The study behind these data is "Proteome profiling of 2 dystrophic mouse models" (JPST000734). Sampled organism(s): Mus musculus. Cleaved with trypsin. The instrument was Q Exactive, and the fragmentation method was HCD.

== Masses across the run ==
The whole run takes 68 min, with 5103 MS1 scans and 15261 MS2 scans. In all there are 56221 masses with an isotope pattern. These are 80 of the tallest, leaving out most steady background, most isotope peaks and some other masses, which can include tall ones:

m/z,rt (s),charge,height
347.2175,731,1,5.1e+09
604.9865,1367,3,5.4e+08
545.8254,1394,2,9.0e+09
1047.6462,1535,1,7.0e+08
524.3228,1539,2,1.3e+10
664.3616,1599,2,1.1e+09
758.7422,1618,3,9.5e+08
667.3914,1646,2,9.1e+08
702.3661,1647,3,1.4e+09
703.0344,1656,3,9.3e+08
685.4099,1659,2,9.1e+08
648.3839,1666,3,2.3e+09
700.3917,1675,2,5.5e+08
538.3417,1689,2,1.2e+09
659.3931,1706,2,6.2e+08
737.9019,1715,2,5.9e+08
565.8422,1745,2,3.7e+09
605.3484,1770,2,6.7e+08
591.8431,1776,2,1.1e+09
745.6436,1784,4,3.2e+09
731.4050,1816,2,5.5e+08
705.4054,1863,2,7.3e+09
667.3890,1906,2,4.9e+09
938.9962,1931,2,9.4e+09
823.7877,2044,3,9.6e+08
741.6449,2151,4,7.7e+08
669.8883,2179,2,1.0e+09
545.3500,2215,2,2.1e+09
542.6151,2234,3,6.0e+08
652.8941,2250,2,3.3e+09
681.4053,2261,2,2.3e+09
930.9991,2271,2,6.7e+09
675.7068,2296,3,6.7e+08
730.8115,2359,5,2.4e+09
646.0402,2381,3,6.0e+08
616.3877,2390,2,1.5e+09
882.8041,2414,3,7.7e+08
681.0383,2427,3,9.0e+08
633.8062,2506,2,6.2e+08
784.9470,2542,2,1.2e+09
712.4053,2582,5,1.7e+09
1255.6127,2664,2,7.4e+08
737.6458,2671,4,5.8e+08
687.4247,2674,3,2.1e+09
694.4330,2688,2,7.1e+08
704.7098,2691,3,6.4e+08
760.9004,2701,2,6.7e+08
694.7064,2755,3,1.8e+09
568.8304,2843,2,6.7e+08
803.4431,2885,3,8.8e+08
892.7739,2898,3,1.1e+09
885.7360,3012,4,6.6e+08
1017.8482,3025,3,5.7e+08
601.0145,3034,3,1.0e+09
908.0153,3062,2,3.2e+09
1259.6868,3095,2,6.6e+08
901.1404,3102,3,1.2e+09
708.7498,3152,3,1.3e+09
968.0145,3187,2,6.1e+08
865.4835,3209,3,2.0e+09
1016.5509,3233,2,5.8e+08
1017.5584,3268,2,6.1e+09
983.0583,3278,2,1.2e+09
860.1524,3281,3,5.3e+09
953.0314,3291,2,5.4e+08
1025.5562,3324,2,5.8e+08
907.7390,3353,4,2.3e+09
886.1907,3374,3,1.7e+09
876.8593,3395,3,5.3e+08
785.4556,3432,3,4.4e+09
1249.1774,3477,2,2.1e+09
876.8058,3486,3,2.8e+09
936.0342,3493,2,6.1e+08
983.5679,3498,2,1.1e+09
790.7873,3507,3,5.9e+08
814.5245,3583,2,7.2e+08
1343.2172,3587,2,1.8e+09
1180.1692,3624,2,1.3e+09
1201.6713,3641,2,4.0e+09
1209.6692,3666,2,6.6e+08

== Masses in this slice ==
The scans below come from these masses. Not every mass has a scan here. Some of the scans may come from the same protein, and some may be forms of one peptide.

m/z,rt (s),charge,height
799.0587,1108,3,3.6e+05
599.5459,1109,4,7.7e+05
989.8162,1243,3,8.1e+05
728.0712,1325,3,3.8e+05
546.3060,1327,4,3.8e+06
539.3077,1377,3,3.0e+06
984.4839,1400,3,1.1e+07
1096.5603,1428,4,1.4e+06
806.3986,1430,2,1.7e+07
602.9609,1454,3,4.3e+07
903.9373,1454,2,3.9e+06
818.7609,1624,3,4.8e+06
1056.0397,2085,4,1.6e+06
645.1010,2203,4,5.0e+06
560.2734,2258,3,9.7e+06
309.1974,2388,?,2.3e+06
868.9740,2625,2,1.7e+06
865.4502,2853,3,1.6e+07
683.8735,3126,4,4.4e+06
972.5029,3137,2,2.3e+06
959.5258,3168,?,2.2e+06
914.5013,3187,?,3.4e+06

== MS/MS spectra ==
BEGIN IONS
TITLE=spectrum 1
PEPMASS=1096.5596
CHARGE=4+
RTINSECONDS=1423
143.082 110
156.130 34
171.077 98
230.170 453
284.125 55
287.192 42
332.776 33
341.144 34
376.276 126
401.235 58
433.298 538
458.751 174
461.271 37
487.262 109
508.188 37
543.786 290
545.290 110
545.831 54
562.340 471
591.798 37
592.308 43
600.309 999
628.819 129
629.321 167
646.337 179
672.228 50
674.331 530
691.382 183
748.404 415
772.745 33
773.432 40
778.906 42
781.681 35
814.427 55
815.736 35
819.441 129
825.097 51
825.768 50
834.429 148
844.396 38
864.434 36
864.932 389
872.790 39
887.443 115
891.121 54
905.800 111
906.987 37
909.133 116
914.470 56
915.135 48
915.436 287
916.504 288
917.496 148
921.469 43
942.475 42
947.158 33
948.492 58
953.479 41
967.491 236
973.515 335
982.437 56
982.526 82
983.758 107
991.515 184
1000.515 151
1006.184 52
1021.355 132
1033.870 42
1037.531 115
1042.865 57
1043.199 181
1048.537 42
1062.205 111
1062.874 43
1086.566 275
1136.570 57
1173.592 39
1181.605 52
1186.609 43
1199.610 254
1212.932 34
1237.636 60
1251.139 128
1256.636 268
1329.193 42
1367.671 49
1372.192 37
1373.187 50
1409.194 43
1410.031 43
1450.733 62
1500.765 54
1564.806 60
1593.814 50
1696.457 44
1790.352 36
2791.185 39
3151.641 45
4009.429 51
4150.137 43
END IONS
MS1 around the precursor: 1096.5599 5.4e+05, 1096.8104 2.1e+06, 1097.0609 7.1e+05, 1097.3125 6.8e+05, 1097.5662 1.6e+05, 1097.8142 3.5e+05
Match: (tmt)-GNSGEP(ox)GAP(ox)GNK(tmt)GDTGAK(tmt)GEP(ox)GATGVQGP(ox)P(ox)GPAGEEGK(tmt) (medium, 75%)
Annotation: [(600.309, "y10++"), (433.298, "y2"), (674.331, "b5"), (562.340, "y3"), (230.170, "whole tag"), (748.404, "y5"), (864.932, "b14++"), (973.515, "y8"), (543.786, "y9++"), (915.436, "b8"), (1086.566, "y9"), (1256.636, "y11"), (1199.610, "y10"), (967.491, "b25+++"), (691.382, "y4"), (1043.199, "b27+++"), (646.337, "a5"), (458.751, "y7++"), (629.321, "y11++ iso1"), (1000.515, "b26+++"), (834.429, "b20+++"), (628.819, "y11++"), (819.441, "y6"), (1251.139, "b20++"), (376.276, "y1"), (887.443, "a8"), (1062.205, "b28+++"), (545.290, "b4"), (143.082, "int P(ox)G-CO"), (487.262, "y8++"), (171.077, "int P(ox)G"), (1450.733, "b25++"), (948.492, "b24+++"), (401.235, "b2"), (284.125, "int GP(ox)P(ox)"), (814.427, "int P(ox)GNK(tmt)GD"), (891.121, "b22+++"), (1181.605, "y10-H2O"), (1367.671, "y12-NH3"), (287.192, "b1"), (778.906, "b12++"), (844.396, "b7"), (591.798, "y10-NH3++"), (341.144, "int GP(ox)P(ox)G")]

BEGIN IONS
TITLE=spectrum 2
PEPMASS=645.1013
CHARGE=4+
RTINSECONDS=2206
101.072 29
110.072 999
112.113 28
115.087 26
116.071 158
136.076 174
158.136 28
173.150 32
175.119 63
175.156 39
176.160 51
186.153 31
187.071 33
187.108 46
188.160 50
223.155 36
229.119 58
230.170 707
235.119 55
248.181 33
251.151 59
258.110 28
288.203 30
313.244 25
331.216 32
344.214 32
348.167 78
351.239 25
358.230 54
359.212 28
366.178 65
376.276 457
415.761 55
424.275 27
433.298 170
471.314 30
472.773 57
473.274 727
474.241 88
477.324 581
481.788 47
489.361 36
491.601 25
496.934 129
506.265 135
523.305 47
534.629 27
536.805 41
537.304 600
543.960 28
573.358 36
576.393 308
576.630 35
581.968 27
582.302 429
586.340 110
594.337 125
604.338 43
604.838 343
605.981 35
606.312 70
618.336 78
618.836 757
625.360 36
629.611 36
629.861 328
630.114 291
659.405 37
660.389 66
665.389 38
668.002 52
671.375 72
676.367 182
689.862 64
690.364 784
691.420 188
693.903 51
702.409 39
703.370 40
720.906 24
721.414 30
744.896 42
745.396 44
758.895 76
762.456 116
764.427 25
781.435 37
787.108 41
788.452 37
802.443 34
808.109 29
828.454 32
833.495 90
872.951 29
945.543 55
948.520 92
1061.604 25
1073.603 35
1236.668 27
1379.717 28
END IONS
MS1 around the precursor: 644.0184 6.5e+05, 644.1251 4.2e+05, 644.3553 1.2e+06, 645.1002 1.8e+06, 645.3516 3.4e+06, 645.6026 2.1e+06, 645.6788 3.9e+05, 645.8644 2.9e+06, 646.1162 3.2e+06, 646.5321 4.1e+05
Match: (tmt)-NK(tmt)EDQYE(me)HLDAADVTK(tmt) (fairly high, 90%)
Annotation: [(110.072, "immonium H"), (690.364, "b7++"), (618.836, "b6++"), (473.274, "b4++"), (230.170, "whole tag"), (537.304, "b5++"), (477.324, "y2"), (376.276, "y1"), (582.302, "b10+++"), (576.393, "y3"), (691.420, "y4"), (136.076, "immonium Y"), (506.265, "b8+++"), (762.456, "y5"), (948.520, "y7"), (833.495, "y6"), (758.895, "b8++"), (606.312, "b11+++ iso1"), (366.178, "int HLD"), (251.151, "int HL"), (229.119, "int LD"), (945.543, "b4"), (415.761, "b3++"), (668.002, "b13+++"), (745.396, "y15+++"), (223.155, "int HL-CO"), (605.981, "b11+++"), (1073.603, "b5"), (187.071, "int DA"), (344.214, "b1"), (101.072, "immonium Q"), (872.951, "b10++"), (258.110, "int DAA"), (1379.717, "b7"), (543.960, "b9+++"), (1236.668, "b6"), (1061.604, "y8"), (351.239, "b2++")]

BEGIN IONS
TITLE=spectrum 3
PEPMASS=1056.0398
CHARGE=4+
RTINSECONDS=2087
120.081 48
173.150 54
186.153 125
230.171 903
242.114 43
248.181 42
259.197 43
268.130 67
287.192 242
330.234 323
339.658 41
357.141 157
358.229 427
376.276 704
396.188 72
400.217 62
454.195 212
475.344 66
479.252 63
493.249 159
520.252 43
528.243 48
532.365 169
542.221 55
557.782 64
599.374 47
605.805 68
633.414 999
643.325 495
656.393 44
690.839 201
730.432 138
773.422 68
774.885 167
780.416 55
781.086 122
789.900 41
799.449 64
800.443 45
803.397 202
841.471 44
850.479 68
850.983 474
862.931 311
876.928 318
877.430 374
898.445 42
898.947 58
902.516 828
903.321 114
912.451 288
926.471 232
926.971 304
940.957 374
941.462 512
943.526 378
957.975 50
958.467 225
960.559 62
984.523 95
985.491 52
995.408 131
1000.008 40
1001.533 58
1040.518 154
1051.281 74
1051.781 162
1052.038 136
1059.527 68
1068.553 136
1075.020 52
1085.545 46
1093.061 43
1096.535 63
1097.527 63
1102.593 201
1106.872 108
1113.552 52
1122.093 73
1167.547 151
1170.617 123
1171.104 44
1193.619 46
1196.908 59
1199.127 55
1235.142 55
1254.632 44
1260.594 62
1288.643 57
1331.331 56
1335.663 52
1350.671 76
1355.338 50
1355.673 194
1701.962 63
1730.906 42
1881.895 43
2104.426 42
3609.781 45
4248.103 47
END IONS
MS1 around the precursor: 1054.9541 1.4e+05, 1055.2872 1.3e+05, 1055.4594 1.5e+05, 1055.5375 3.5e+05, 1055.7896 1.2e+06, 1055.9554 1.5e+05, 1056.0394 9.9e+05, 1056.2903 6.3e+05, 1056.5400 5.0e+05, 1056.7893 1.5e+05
Match: (tmt)-GAP(ox)GDRGEAGPP(ox)GPAGFAGP(ox)P(ox)GADGQP(ox)GAK(tmt)GEPGDTGVK(tmt) (very low, 25%) or (tmt)-GAP(ox)GDRGEAGPP(ox)GPAGFAGPP(ox)GADGQP(ox)GAK(tmt)GEP(ox)GDTGVK(tmt) (very low, 15%)
Too few site-determining ions to place the modification firmly.
Annotation under the best match: [(633.414, "y4"), (230.171, "whole tag"), (902.516, "y7"), (376.276, "y1"), (941.462, "b19++ iso1"), (643.325, "b5"), (358.229, "b2"), (877.430, "b17++ iso1"), (940.957, "b19++"), (330.234, "a2"), (876.928, "b17++"), (912.451, "b18++"), (287.192, "b1"), (803.397, "b16++"), (690.839, "b13++"), (532.365, "y3"), (774.885, "b15++"), (1051.781, "prec-NH3++++"), (493.249, "b8++"), (357.141, "int AP(ox)GD"), (730.432, "y5-H2O"), (1052.038, "prec-NH3++++ iso1"), (396.188, "int P(ox)GPAG"), (605.805, "b11++"), (268.130, "int GPP(ox)"), (475.344, "y2"), (400.217, "b6++"), (1196.908, "b35+++"), (1288.643, "y37+++"), (542.221, "int P(ox)GADGQ"), (1235.142, "y22++"), (985.491, "b8"), (1113.552, "b10"), (120.081, "immonium F"), (599.374, "int P(ox)GAK(tmt)"), (1171.104, "y20++"), (656.393, "int P(ox)GAK(tmt)G"), (259.197, "a1"), (242.114, "int QP(ox)"), (520.252, "b9-NH3++")]

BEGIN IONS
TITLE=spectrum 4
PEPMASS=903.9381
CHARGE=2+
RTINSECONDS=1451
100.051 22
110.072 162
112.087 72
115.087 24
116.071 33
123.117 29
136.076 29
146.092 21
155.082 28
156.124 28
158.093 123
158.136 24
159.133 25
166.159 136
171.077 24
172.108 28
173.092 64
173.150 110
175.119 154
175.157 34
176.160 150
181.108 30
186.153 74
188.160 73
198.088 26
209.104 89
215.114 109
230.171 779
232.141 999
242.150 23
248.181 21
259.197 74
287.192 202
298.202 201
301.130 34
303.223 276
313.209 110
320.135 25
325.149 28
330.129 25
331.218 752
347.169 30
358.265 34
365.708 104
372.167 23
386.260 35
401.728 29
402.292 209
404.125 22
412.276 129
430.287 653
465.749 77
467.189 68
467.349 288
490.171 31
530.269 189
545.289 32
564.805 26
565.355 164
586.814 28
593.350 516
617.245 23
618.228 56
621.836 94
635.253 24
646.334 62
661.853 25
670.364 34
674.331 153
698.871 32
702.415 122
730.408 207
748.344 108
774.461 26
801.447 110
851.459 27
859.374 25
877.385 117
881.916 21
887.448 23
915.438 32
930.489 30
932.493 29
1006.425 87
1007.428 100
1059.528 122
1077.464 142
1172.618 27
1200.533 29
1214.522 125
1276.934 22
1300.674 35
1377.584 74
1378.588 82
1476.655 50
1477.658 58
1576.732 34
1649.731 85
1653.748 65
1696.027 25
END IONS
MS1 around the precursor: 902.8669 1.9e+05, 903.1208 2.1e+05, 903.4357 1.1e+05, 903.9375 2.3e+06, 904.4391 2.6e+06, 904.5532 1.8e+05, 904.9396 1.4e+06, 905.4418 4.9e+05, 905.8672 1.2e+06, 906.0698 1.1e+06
Match: (tmt)-TVYHAEEIQC(cam)N(deam)GR (high, 99%)
Annotation: [(232.141, "y2"), (230.171, "whole tag"), (331.218, "b1"), (430.287, "b2"), (593.350, "b3"), (303.223, "a1"), (402.292, "a2"), (730.408, "b4"), (530.269, "b7++"), (565.355, "a3"), (110.072, "immonium H"), (175.119, "y1"), (1077.464, "y9"), (412.276, "b2-H2O"), (1214.522, "y10"), (158.093, "y1-NH3"), (1059.528, "b7"), (702.415, "a4"), (877.385, "y7"), (801.447, "b5"), (215.114, "y2-NH3"), (748.344, "y6"), (1007.428, "y8 iso1"), (209.104, "int HA"), (1006.425, "y8"), (1378.588, "y11 iso1"), (465.749, "b6++"), (1377.584, "y11"), (112.087, "immonium R-NH3"), (467.189, "int HAEE"), (1477.658, "y12 iso1"), (618.228, "y5-NH3"), (1476.655, "y12"), (1300.674, "b9"), (301.130, "int YH"), (490.171, "y4-NH3"), (181.108, "int HA-CO"), (347.169, "y3"), (930.489, "b6"), (136.076, "immonium Y"), (586.814, "b8++"), (1172.618, "b8"), (859.374, "y7-H2O"), (330.129, "int AEE"), (635.253, "y5"), (242.150, "int IQ"), (372.167, "int YHA"), (404.125, "int QC(cam)N(deam)")]

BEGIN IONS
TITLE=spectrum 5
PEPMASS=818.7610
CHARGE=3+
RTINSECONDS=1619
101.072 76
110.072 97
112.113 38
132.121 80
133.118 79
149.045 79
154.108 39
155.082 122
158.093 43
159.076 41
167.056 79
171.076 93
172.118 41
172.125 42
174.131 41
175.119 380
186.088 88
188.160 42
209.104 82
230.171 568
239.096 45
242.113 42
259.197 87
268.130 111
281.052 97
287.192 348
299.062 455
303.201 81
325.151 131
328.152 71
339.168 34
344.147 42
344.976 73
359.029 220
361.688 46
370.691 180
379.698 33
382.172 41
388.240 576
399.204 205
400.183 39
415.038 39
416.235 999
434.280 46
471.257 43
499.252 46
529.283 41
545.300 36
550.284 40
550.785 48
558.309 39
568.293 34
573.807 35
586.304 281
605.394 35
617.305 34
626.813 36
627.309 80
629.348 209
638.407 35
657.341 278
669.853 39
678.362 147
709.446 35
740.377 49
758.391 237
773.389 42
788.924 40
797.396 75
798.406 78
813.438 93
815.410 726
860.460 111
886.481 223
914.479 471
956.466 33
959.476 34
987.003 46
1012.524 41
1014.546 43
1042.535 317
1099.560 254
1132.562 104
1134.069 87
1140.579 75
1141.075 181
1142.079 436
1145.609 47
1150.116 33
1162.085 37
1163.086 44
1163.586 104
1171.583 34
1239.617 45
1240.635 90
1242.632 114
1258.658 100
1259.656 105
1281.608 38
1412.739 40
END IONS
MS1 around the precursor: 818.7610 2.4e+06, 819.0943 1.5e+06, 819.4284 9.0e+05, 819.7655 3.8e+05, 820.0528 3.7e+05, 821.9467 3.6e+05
Match: unassigned

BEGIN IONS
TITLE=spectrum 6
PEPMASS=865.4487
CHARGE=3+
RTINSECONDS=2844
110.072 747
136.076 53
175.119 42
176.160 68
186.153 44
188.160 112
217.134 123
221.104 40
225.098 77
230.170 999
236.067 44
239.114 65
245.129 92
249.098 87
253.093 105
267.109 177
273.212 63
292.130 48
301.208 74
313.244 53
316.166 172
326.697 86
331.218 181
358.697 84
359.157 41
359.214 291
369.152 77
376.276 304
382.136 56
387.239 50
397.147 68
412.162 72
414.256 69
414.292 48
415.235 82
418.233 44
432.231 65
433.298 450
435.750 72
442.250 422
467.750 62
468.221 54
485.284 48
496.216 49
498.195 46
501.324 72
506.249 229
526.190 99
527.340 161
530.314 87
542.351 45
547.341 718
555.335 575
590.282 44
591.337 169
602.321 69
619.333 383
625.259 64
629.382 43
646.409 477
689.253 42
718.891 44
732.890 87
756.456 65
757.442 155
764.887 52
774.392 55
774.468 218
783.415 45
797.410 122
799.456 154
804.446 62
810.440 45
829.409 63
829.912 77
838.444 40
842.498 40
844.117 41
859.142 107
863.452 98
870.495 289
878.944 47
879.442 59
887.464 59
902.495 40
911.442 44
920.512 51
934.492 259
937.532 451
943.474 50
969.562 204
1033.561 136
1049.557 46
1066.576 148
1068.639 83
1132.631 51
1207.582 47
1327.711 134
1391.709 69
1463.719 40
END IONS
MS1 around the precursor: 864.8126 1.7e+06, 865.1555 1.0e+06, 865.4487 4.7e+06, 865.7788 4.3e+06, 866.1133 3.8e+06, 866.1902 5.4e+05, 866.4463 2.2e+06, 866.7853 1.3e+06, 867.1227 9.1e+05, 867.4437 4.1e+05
Match: (tmt)-EM(ox)IPFAVVGSDHEYQVNGK(tmt) (high, 99%)
Annotation: [(230.170, "whole tag"), (110.072, "immonium H"), (547.341, "y3"), (555.335, "b3-CH4SO"), (646.409, "y4"), (937.532, "y6"), (433.298, "y2"), (442.250, "b2-CH4SO"), (619.333, "b3"), (376.276, "y1"), (359.214, "b1"), (870.495, "b6-CH4SO"), (934.492, "b6"), (506.249, "b2"), (774.468, "y5"), (969.562, "b7-CH4SO"), (331.218, "a1"), (267.109, "int HE"), (316.166, "int PFA"), (591.337, "a3"), (757.442, "y5-NH3"), (799.456, "b5-CH4SO"), (1066.576, "y7"), (1033.561, "b7"), (1327.711, "b11-CH4SO"), (217.134, "int PF-CO"), (253.093, "int DH"), (863.452, "b5"), (245.129, "int PF"), (249.098, "int HE-H2O"), (530.314, "y3-NH3"), (415.235, "int PFAV"), (829.912, "b13++ iso1"), (225.098, "int DH-CO"), (602.321, "y8++"), (1391.709, "b11"), (397.147, "int GSDH"), (239.114, "int HE-CO"), (829.409, "b13++"), (382.136, "int DHE"), (136.076, "immonium Y"), (764.887, "b12++"), (920.512, "y6-NH3"), (1132.631, "b8"), (292.130, "int YQ"), (1049.557, "y7-NH3"), (629.382, "y4-NH3"), (844.117, "prec-CH4SO+++"), (359.157, "int VGSD")]

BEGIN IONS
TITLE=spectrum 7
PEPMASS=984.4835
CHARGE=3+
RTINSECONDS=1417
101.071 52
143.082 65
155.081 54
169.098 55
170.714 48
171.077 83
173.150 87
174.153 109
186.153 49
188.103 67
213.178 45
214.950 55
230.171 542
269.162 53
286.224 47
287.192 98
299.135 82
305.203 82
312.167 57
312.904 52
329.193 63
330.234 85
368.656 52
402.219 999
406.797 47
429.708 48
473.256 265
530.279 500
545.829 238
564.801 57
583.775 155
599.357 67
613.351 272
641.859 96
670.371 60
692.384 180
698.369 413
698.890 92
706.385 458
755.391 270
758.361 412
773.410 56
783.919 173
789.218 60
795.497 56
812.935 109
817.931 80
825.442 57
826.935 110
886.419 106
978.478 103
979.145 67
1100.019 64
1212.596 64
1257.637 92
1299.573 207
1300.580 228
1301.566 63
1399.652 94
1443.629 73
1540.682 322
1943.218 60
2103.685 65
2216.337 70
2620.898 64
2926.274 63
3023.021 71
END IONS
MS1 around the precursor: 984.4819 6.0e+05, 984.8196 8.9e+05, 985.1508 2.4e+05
Match: (tmt)-GDAGPAGP(ox)K(tmt)GEPGSP(ox)GENGAP(ox)GQMGPR (low, 50%) or (tmt)-GDAGPAGP(ox)K(tmt)GEPGSP(ox)GENGAPGQM(ox)GPR (very low, 20%)
Too few site-determining ions to place the modification firmly.
Annotation under the best match: [(402.219, "b2"), (230.171, "whole tag"), (530.279, "b4"), (706.385, "b11++"), (698.369, "b6"), (758.361, "y7"), (1540.682, "y16"), (613.351, "b9++"), (755.391, "b7"), (473.256, "b3"), (1300.580, "y13 iso1"), (1299.573, "y13"), (826.935, "b14++"), (886.419, "y9"), (978.478, "prec-H2O+++"), (287.192, "b1"), (641.859, "b10++"), (171.077, "int GP(ox)"), (299.135, "int P(ox)GQ"), (817.931, "b14-H2O++"), (1443.629, "y15"), (143.082, "int GP(ox)-CO"), (329.193, "y3"), (670.371, "a6"), (312.167, "y3-NH3"), (169.098, "int PA"), (155.081, "int GP"), (101.071, "immonium Q")]

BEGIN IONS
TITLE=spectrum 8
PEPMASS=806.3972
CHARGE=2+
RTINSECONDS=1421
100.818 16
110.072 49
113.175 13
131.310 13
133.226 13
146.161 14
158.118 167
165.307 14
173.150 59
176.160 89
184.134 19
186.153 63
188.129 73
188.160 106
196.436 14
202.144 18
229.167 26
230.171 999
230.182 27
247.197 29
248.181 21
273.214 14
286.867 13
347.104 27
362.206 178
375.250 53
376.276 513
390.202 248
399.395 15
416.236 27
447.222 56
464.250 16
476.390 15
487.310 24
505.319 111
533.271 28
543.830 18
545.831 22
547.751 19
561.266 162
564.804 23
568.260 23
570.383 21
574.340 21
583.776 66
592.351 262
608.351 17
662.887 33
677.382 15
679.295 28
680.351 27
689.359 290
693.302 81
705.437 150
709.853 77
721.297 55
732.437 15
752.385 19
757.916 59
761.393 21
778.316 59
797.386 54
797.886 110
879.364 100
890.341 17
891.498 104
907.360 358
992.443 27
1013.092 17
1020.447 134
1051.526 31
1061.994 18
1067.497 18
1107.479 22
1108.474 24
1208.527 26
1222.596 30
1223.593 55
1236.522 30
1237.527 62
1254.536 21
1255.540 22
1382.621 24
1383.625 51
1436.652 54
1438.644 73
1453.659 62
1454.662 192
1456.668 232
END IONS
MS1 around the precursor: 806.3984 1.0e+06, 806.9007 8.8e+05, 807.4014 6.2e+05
Match: (tmt)-C(cam)GNC(cam)GEISEK(tmt) (high, 99%)
Annotation: [(230.171, "whole tag"), (376.276, "y1"), (907.360, "b6"), (592.351, "y3"), (390.202, "b1"), (362.206, "a1"), (561.266, "b3"), (705.437, "y4"), (1020.447, "b7"), (505.319, "y2"), (797.886, "prec-NH3++"), (891.498, "y6"), (879.364, "a6"), (693.302, "a4"), (778.316, "b5"), (447.222, "b2"), (721.297, "b4"), (797.386, "prec-H2O++"), (1051.526, "y7"), (1236.522, "b9"), (1222.596, "y9"), (533.271, "a3"), (347.104, "int C(cam)GE"), (1208.527, "a9"), (1108.474, "b8 iso1"), (487.310, "y2-H2O"), (1107.479, "b8"), (574.340, "y3-H2O"), (890.341, "b6-NH3")]

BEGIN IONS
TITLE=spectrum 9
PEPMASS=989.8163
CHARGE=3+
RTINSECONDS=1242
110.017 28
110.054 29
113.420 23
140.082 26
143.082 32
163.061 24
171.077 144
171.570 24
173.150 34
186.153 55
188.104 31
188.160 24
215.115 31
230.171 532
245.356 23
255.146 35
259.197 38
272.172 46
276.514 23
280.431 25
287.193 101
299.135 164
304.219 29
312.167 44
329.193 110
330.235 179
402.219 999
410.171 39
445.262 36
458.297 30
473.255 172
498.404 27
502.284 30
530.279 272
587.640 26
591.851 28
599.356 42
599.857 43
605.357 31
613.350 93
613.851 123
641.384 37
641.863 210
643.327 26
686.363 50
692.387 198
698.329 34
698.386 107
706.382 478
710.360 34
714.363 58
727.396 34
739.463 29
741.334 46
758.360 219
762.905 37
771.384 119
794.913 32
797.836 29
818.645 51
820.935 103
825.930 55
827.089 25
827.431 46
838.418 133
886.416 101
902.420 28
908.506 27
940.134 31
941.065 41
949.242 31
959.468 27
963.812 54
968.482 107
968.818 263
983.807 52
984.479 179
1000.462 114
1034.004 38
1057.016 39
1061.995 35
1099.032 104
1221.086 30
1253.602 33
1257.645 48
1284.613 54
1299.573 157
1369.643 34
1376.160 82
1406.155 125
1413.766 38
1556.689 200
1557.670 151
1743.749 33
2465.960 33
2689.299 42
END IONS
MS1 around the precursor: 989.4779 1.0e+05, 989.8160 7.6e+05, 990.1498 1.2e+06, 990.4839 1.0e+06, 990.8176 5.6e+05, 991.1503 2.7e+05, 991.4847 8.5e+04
Match: (tmt)-GDAGP(ox)AGPK(tmt)GEP(ox)GSP(ox)GENGAP(ox)GQMGPR (low, 60%) or (tmt)-GDAGP(ox)AGPK(tmt)GEP(ox)GSP(ox)GENGAPGQM(ox)GPR (very low, 15%)
Too few site-determining ions to place the modification firmly.
Annotation under the best match: [(402.219, "b2"), (230.171, "whole tag"), (706.382, "b11++"), (530.279, "b4"), (758.360, "y7"), (641.863, "b10++"), (1556.689, "y16"), (984.479, "b17++"), (473.255, "b3"), (299.135, "int P(ox)GQ"), (1299.573, "y13"), (171.077, "int GP(ox)"), (613.851, "b9++ iso1"), (771.384, "b7"), (1000.462, "y10"), (329.193, "y3"), (1099.032, "y20++"), (287.193, "b1"), (886.416, "y9"), (613.350, "b9++"), (714.363, "b6"), (825.930, "b14-H2O++"), (983.807, "prec-H2O+++"), (686.363, "a6"), (741.334, "y7-NH3"), (272.172, "y2"), (312.167, "y3-NH3"), (259.197, "a1"), (641.384, "int PK(tmt)GE"), (762.905, "b12++"), (445.262, "a3"), (255.146, "y2-NH3"), (143.082, "int GP(ox)-CO"), (502.284, "a4"), (643.327, "b5")]

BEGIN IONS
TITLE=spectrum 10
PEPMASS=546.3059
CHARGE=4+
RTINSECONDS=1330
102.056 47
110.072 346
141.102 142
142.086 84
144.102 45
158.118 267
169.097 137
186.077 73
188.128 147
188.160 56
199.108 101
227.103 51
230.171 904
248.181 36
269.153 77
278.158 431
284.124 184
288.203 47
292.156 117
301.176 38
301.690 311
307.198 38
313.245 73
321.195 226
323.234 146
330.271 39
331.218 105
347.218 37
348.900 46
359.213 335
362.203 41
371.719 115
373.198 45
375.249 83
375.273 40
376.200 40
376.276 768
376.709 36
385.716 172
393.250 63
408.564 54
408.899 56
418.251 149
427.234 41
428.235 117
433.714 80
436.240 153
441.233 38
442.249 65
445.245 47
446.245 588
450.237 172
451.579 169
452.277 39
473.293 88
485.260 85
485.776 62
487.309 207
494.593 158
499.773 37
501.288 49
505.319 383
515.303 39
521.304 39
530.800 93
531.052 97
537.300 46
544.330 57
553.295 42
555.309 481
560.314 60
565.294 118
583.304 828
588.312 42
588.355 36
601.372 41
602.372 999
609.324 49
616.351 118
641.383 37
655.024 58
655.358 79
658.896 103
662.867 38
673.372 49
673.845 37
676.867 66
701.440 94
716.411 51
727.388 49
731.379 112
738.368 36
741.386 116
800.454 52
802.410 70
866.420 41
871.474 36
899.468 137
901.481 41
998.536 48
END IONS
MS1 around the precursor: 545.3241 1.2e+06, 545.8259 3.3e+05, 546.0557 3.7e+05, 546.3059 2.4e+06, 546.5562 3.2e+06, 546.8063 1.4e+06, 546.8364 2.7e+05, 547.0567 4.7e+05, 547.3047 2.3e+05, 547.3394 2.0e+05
Match: (tmt)-ESHPADK(tmt)EEVPEK(tmt) (high, 99%)
Annotation: [(602.372, "y3"), (230.171, "whole tag"), (583.304, "b3"), (376.276, "y1"), (446.245, "b2"), (555.309, "a3"), (505.319, "y2"), (110.072, "immonium H"), (359.213, "b1"), (301.690, "y3++"), (487.309, "y2-H2O"), (284.124, "int PAD"), (451.579, "b8+++"), (494.593, "b9+++"), (418.251, "a2"), (141.102, "int PA-CO"), (899.468, "int PADK(tmt)EE"), (169.097, "int PA"), (616.351, "int K(tmt)EE"), (565.294, "b3-H2O"), (292.156, "b3++"), (428.235, "b2-H2O"), (741.386, "b9++"), (731.379, "int DK(tmt)EE"), (331.218, "a1"), (658.896, "y7++"), (199.108, "int PE-CO"), (701.440, "y4"), (473.293, "int DK(tmt)"), (433.714, "b6++"), (676.867, "b8++"), (544.330, "int ADK(tmt)"), (408.899, "b7+++ iso1"), (408.564, "b7+++"), (800.454, "y10++"), (227.103, "int PE"), (716.411, "y8++"), (673.372, "int ADK(tmt)E"), (102.056, "immonium E"), (866.420, "b6"), (376.200, "b5++"), (641.383, "int PADK(tmt)")]

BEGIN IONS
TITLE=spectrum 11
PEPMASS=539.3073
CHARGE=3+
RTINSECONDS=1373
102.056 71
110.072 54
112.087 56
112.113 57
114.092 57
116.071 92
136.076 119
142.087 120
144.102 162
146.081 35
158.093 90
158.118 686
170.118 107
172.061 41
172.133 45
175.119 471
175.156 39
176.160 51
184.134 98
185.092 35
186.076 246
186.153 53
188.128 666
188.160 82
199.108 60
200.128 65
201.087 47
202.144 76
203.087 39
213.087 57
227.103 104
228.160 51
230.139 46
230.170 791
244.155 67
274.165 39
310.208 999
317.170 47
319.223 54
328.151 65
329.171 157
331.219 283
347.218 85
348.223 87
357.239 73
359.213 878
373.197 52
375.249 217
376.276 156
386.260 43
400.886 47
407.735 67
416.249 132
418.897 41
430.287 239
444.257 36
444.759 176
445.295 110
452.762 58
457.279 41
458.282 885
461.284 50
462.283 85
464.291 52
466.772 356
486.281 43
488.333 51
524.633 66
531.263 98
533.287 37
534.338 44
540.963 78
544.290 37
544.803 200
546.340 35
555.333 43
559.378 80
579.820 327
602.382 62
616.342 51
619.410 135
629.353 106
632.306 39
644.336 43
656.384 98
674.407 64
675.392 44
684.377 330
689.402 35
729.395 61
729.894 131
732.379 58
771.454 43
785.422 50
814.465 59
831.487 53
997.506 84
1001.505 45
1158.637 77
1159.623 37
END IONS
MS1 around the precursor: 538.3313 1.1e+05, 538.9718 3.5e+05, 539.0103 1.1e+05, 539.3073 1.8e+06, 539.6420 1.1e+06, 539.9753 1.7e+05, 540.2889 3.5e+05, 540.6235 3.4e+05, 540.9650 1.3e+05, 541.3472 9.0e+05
Match: (tmt)-EVPETPDSK(tmt)R (high, 99%)
Annotation: [(310.208, "y3++"), (458.282, "b2"), (359.213, "b1"), (230.170, "whole tag"), (175.119, "y1"), (466.772, "y6++"), (684.377, "b4"), (579.820, "y8++"), (331.219, "a1"), (430.287, "a2"), (619.410, "y3"), (416.249, "y5++"), (445.295, "int SK(tmt)"), (629.353, "y9++"), (227.103, "int PE"), (656.384, "a4"), (158.093, "y1-NH3"), (997.506, "b7"), (1158.637, "y8"), (102.056, "immonium E"), (407.735, "y5-NH3++"), (328.151, "int PET"), (602.382, "y3-NH3"), (199.108, "int TP"), (814.465, "y5-NH3"), (213.087, "int PD"), (112.087, "immonium R-NH3"), (831.487, "y5"), (785.422, "b5"), (555.333, "b3"), (185.092, "int PD-CO")]

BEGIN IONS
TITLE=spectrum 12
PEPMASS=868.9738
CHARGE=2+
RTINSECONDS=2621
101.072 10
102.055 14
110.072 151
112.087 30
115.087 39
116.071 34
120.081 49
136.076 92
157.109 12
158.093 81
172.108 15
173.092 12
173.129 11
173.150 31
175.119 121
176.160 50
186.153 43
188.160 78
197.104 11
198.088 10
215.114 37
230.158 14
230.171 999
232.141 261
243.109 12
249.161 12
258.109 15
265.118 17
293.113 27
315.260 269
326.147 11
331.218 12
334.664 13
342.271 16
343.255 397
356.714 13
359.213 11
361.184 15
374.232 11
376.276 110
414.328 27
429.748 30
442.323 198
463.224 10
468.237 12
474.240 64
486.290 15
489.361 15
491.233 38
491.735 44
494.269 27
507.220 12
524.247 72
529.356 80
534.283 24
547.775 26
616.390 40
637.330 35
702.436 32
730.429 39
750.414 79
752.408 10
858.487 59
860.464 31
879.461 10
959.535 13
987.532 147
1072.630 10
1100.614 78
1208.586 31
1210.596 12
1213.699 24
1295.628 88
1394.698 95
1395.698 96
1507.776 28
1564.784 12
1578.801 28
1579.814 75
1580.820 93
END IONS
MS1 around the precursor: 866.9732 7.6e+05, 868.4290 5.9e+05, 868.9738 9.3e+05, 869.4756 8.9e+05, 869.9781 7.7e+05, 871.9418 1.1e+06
Match: (tmt)-IVSSNQELIYEGR (high, 99%)
Annotation: [(230.171, "whole tag"), (343.255, "b1"), (315.260, "a1"), (232.141, "y2"), (442.323, "b2"), (987.532, "b7"), (175.119, "y1"), (1395.698, "y12 iso1"), (1394.698, "y12"), (136.076, "immonium Y"), (1295.628, "y11"), (158.093, "y1-NH3"), (529.356, "b3"), (750.414, "y6"), (1100.614, "b8"), (524.247, "y4"), (858.487, "b6"), (616.390, "b4"), (730.429, "b5"), (215.114, "y2-NH3"), (637.330, "y5"), (702.436, "a5"), (1208.586, "y10"), (860.464, "prec-NH3++"), (112.087, "immonium R-NH3"), (414.328, "a2"), (293.113, "int YE"), (1213.699, "b9"), (265.118, "int YE-CO"), (258.109, "int QE"), (361.184, "y3"), (102.055, "immonium E"), (959.535, "a7"), (157.109, "y1-H2O"), (243.109, "int NQ"), (507.220, "y4-NH3"), (879.461, "y7"), (101.072, "immonium Q")]

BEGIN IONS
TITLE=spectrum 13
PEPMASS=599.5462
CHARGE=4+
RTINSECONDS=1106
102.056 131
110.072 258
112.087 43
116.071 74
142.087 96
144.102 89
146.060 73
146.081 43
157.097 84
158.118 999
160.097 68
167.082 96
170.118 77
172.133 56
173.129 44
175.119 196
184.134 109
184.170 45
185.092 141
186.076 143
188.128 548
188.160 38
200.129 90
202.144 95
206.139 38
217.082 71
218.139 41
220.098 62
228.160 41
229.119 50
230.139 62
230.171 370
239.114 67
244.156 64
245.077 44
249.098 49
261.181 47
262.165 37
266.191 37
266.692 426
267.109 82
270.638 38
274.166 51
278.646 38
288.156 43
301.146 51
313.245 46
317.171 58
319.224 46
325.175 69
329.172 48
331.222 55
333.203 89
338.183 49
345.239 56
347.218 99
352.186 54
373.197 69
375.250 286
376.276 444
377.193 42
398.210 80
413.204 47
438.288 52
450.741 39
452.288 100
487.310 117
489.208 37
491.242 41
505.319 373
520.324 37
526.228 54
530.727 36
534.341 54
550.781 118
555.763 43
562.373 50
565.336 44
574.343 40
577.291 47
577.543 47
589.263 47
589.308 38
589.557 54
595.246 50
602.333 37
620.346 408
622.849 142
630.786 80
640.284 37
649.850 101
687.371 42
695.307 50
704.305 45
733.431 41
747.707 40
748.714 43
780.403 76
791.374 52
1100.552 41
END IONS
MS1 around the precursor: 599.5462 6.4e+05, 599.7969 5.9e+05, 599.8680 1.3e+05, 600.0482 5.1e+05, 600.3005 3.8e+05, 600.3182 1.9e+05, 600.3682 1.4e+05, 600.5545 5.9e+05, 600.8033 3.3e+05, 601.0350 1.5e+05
Match: VTHETSAHEGQTEAPSIDEK(tmt) (fairly high, 90%)
Annotation: [(376.276, "y1"), (620.346, "y3"), (505.319, "y2"), (230.171, "whole tag"), (110.072, "immonium H"), (102.056, "immonium E"), (487.310, "y2-H2O"), (630.786, "b12-H2O++"), (244.156, "y2-H2O++"), (695.307, "b13-H2O++"), (338.183, "b3"), (589.263, "b11++"), (413.204, "int PSID"), (704.305, "b13++"), (173.129, "a2"), (733.431, "y4"), (602.333, "y3-H2O")]

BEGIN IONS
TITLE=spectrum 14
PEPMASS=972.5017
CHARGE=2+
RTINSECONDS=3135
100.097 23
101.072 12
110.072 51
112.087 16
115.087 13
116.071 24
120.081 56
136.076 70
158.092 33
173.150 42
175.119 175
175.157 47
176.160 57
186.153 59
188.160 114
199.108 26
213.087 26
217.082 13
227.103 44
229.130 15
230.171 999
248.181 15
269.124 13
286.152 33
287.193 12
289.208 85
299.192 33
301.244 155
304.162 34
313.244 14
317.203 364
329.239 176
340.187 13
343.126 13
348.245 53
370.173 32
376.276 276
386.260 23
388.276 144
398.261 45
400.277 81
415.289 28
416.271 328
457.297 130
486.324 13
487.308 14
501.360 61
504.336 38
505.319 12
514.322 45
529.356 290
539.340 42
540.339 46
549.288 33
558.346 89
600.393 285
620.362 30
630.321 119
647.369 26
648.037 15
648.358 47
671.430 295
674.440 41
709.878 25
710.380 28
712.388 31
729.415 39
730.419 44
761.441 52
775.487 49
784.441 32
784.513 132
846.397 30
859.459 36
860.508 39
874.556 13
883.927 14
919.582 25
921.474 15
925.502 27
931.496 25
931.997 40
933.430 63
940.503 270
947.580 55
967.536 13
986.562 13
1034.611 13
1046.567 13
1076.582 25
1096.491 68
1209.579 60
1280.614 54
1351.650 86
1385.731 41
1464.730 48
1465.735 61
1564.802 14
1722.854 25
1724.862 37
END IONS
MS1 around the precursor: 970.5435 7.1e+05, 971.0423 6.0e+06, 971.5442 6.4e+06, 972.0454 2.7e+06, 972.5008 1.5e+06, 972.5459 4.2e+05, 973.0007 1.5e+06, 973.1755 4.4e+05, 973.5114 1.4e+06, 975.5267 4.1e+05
Match: (tmt)-SVLAALYSSEGSVM(ox)ER (high, 99%)
Annotation: [(230.171, "whole tag"), (317.203, "b1"), (416.271, "b2"), (671.430, "b5"), (529.356, "b3"), (600.393, "b4"), (940.503, "prec-CH4SO++"), (175.119, "y1"), (388.276, "a2"), (784.513, "b6"), (630.321, "y6-CH4SO"), (1351.650, "y13-CH4SO"), (289.208, "a1"), (136.076, "immonium Y"), (1096.491, "y10-CH4SO"), (933.430, "y9-CH4SO"), (1465.735, "y14-CH4SO iso1"), (501.360, "a3"), (1209.579, "y11-CH4SO"), (947.580, "b7"), (1280.614, "y12-CH4SO"), (1464.730, "y14-CH4SO"), (398.261, "b2-H2O"), (304.162, "y2"), (158.092, "y1-NH3"), (286.152, "y2-H2O"), (846.397, "y8-CH4SO"), (919.582, "a7"), (112.087, "immonium R-NH3"), (1034.611, "b8")]

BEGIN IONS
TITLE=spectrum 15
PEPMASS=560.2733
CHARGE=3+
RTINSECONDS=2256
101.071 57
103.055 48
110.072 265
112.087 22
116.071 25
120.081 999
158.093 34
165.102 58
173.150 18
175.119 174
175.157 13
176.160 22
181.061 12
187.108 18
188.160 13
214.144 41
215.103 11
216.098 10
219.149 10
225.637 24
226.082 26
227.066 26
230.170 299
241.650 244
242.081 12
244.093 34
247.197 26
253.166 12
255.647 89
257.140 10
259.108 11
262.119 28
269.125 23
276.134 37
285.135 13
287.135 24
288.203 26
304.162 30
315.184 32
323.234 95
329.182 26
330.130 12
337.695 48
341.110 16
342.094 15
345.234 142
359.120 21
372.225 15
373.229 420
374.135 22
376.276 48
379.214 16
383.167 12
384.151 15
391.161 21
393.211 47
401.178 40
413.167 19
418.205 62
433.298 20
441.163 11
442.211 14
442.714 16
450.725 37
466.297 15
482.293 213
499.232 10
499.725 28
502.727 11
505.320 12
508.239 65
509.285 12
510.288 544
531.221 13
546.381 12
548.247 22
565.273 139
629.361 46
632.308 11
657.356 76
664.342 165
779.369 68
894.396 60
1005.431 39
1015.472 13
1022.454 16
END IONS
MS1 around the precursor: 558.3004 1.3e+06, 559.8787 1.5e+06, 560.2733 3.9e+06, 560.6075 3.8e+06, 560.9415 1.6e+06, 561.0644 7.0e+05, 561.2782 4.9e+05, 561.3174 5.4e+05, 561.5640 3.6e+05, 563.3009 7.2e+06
Match: (tmt)-E(me)HFQDDVFNER (fairly high, 90%)
Annotation: [(120.081, "immonium F"), (510.288, "b2"), (373.229, "b1"), (230.170, "whole tag"), (110.072, "immonium H"), (482.293, "a2"), (175.119, "y1"), (664.342, "y5"), (345.234, "a1"), (565.273, "y4"), (255.647, "b2++"), (657.356, "b3"), (779.369, "y6"), (508.239, "b6++"), (418.205, "y3"), (894.396, "y7"), (101.071, "immonium Q"), (393.211, "b4++"), (629.361, "a3"), (401.178, "y3-NH3"), (1005.431, "y8-NH3"), (450.725, "b5++"), (276.134, "int FQ"), (158.093, "y1-NH3"), (244.093, "int QD"), (304.162, "y2"), (499.725, "b6-NH3++"), (262.119, "int FN"), (329.182, "b3++"), (287.135, "y2-NH3"), (112.087, "immonium R-NH3"), (548.247, "y4-NH3"), (391.161, "int FQD"), (359.120, "int QDD"), (187.108, "int DV-CO"), (1022.454, "y8"), (442.714, "b5-NH3++ iso1"), (442.211, "b5-NH3++"), (1015.472, "b6"), (285.135, "int HF"), (330.130, "int DDV"), (502.727, "y8-H2O++"), (215.103, "int DV"), (499.232, "b6-H2O++"), (216.098, "int QD-CO"), (257.140, "int HF-CO")]

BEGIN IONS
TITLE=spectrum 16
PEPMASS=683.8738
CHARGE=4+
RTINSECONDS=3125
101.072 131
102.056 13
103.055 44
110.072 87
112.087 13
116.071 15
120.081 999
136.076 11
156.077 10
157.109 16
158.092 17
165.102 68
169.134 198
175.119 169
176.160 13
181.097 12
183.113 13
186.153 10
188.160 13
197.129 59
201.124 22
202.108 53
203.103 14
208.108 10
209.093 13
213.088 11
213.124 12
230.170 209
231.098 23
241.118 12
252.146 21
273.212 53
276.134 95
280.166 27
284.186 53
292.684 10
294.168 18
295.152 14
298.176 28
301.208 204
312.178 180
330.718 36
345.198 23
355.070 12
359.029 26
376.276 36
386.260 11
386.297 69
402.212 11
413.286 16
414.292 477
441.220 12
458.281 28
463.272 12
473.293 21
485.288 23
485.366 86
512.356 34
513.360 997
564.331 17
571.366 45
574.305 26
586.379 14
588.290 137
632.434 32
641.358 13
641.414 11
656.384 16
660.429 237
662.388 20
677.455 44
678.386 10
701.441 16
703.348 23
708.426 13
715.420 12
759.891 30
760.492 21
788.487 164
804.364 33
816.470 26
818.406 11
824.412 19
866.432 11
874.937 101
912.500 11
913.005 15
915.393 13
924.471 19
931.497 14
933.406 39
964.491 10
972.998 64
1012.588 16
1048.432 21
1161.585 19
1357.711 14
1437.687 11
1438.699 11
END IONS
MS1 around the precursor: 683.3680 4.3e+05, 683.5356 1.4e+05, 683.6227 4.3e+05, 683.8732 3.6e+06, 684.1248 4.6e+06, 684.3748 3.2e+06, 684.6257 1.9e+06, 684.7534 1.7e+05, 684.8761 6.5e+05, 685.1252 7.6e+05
Match: (tmt)-ALVFQPVTELK(tmt)DQ(deam)TDFEHR (high, 99%)
Annotation: [(120.081, "immonium F"), (513.360, "b3"), (414.292, "b2"), (660.429, "b4"), (230.170, "whole tag"), (301.208, "b1"), (169.134, "int PV-CO"), (312.178, "y2"), (175.119, "y1"), (788.487, "b5"), (588.290, "y4"), (101.072, "immonium Q"), (874.937, "y12++"), (276.134, "int FQ"), (110.072, "immonium H"), (485.366, "a3"), (386.297, "a2"), (972.998, "y14++"), (197.129, "int PV"), (273.212, "a1"), (933.406, "y7"), (804.364, "y6"), (632.434, "a4"), (759.891, "y10++"), (298.176, "int PVT"), (280.166, "int PVT-H2O"), (231.098, "int TE"), (703.348, "y9++"), (201.124, "int VT"), (473.293, "int K(tmt)D"), (1048.432, "y8"), (760.492, "a5"), (824.412, "y11++"), (924.471, "y13++"), (294.168, "y2-H2O"), (158.092, "y1-NH3"), (701.441, "int TELK(tmt)"), (157.109, "y1-H2O"), (586.379, "int LK(tmt)D"), (295.152, "y2-NH3"), (203.103, "int TE-CO"), (915.393, "y7-H2O"), (102.056, "immonium E"), (183.113, "int VT-H2O"), (112.087, "immonium R-NH3"), (715.420, "int ELK(tmt)D"), (441.220, "y3"), (866.432, "y12-NH3++"), (213.088, "int TE-H2O"), (964.491, "y14-NH3++")]

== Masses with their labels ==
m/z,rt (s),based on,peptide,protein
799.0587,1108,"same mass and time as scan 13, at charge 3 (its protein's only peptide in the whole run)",VTHETSAHEGQTEAPSIDEK(tmt),Uchl3 (or a close relative) (rests on one peptide)
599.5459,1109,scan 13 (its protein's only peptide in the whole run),VTHETSAHEGQTEAPSIDEK(tmt),Uchl3 (or a close relative) (rests on one peptide)
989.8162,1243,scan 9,(tmt)-GDAGP(ox)AGPK(tmt)GEP(ox)GSP(ox)GENGAP(ox)GQMGPR (uncertain),"Col1a1, if the peptide is right"
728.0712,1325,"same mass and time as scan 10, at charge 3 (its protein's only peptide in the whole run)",(tmt)-ESHPADK(tmt)EEVPEK(tmt),Dnajc16 (rests on one peptide)
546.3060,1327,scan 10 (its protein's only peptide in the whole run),(tmt)-ESHPADK(tmt)EEVPEK(tmt),Dnajc16 (rests on one peptide)
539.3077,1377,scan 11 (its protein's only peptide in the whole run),(tmt)-EVPETPDSK(tmt)R,Htatsf1 (rests on one peptide)
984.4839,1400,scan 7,(tmt)-GDAGPAGP(ox)K(tmt)GEPGSP(ox)GENGAP(ox)GQMGPR (uncertain),"Col1a1, if the peptide is right"
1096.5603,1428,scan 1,(tmt)-GNSGEP(ox)GAP(ox)GNK(tmt)GDTGAK(tmt)GEP(ox)GATGVQGP(ox)P(ox)GPAGEEGK(tmt) (uncertain),"Col1a1, if the peptide is right"
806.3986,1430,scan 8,(tmt)-C(cam)GNC(cam)GEISEK(tmt),Czib
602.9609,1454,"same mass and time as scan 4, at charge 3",(tmt)-TVYHAEEIQC(cam)N(deam)GR,Csrp3
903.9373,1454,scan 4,(tmt)-TVYHAEEIQC(cam)N(deam)GR,Csrp3
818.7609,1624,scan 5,not assigned,-
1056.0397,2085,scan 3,(tmt)-GAP(ox)GDRGEAGPP(ox)GPAGFAGP(ox)P(ox)GADGQP(ox)GAK(tmt)GEPGDTGVK(tmt) (only a guess),"Col1a1, if the peptide is right"
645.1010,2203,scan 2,(tmt)-NK(tmt)EDQYE(me)HLDAADVTK(tmt),Hspa4
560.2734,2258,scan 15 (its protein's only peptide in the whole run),(tmt)-E(me)HFQDDVFNER,Nampt (rests on one peptide)
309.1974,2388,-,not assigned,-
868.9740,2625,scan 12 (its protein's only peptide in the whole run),(tmt)-IVSSNQELIYEGR,Tbk1 (rests on one peptide)
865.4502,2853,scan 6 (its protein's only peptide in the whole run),(tmt)-EM(ox)IPFAVVGSDHEYQVNGK(tmt),Septin9 (rests on one peptide)
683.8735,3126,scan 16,(tmt)-ALVFQPVTELK(tmt)DQ(deam)TDFEHR,Pfkm
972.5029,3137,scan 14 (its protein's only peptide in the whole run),(tmt)-SVLAALYSSEGSVM(ox)ER,Pde2a (rests on one peptide)
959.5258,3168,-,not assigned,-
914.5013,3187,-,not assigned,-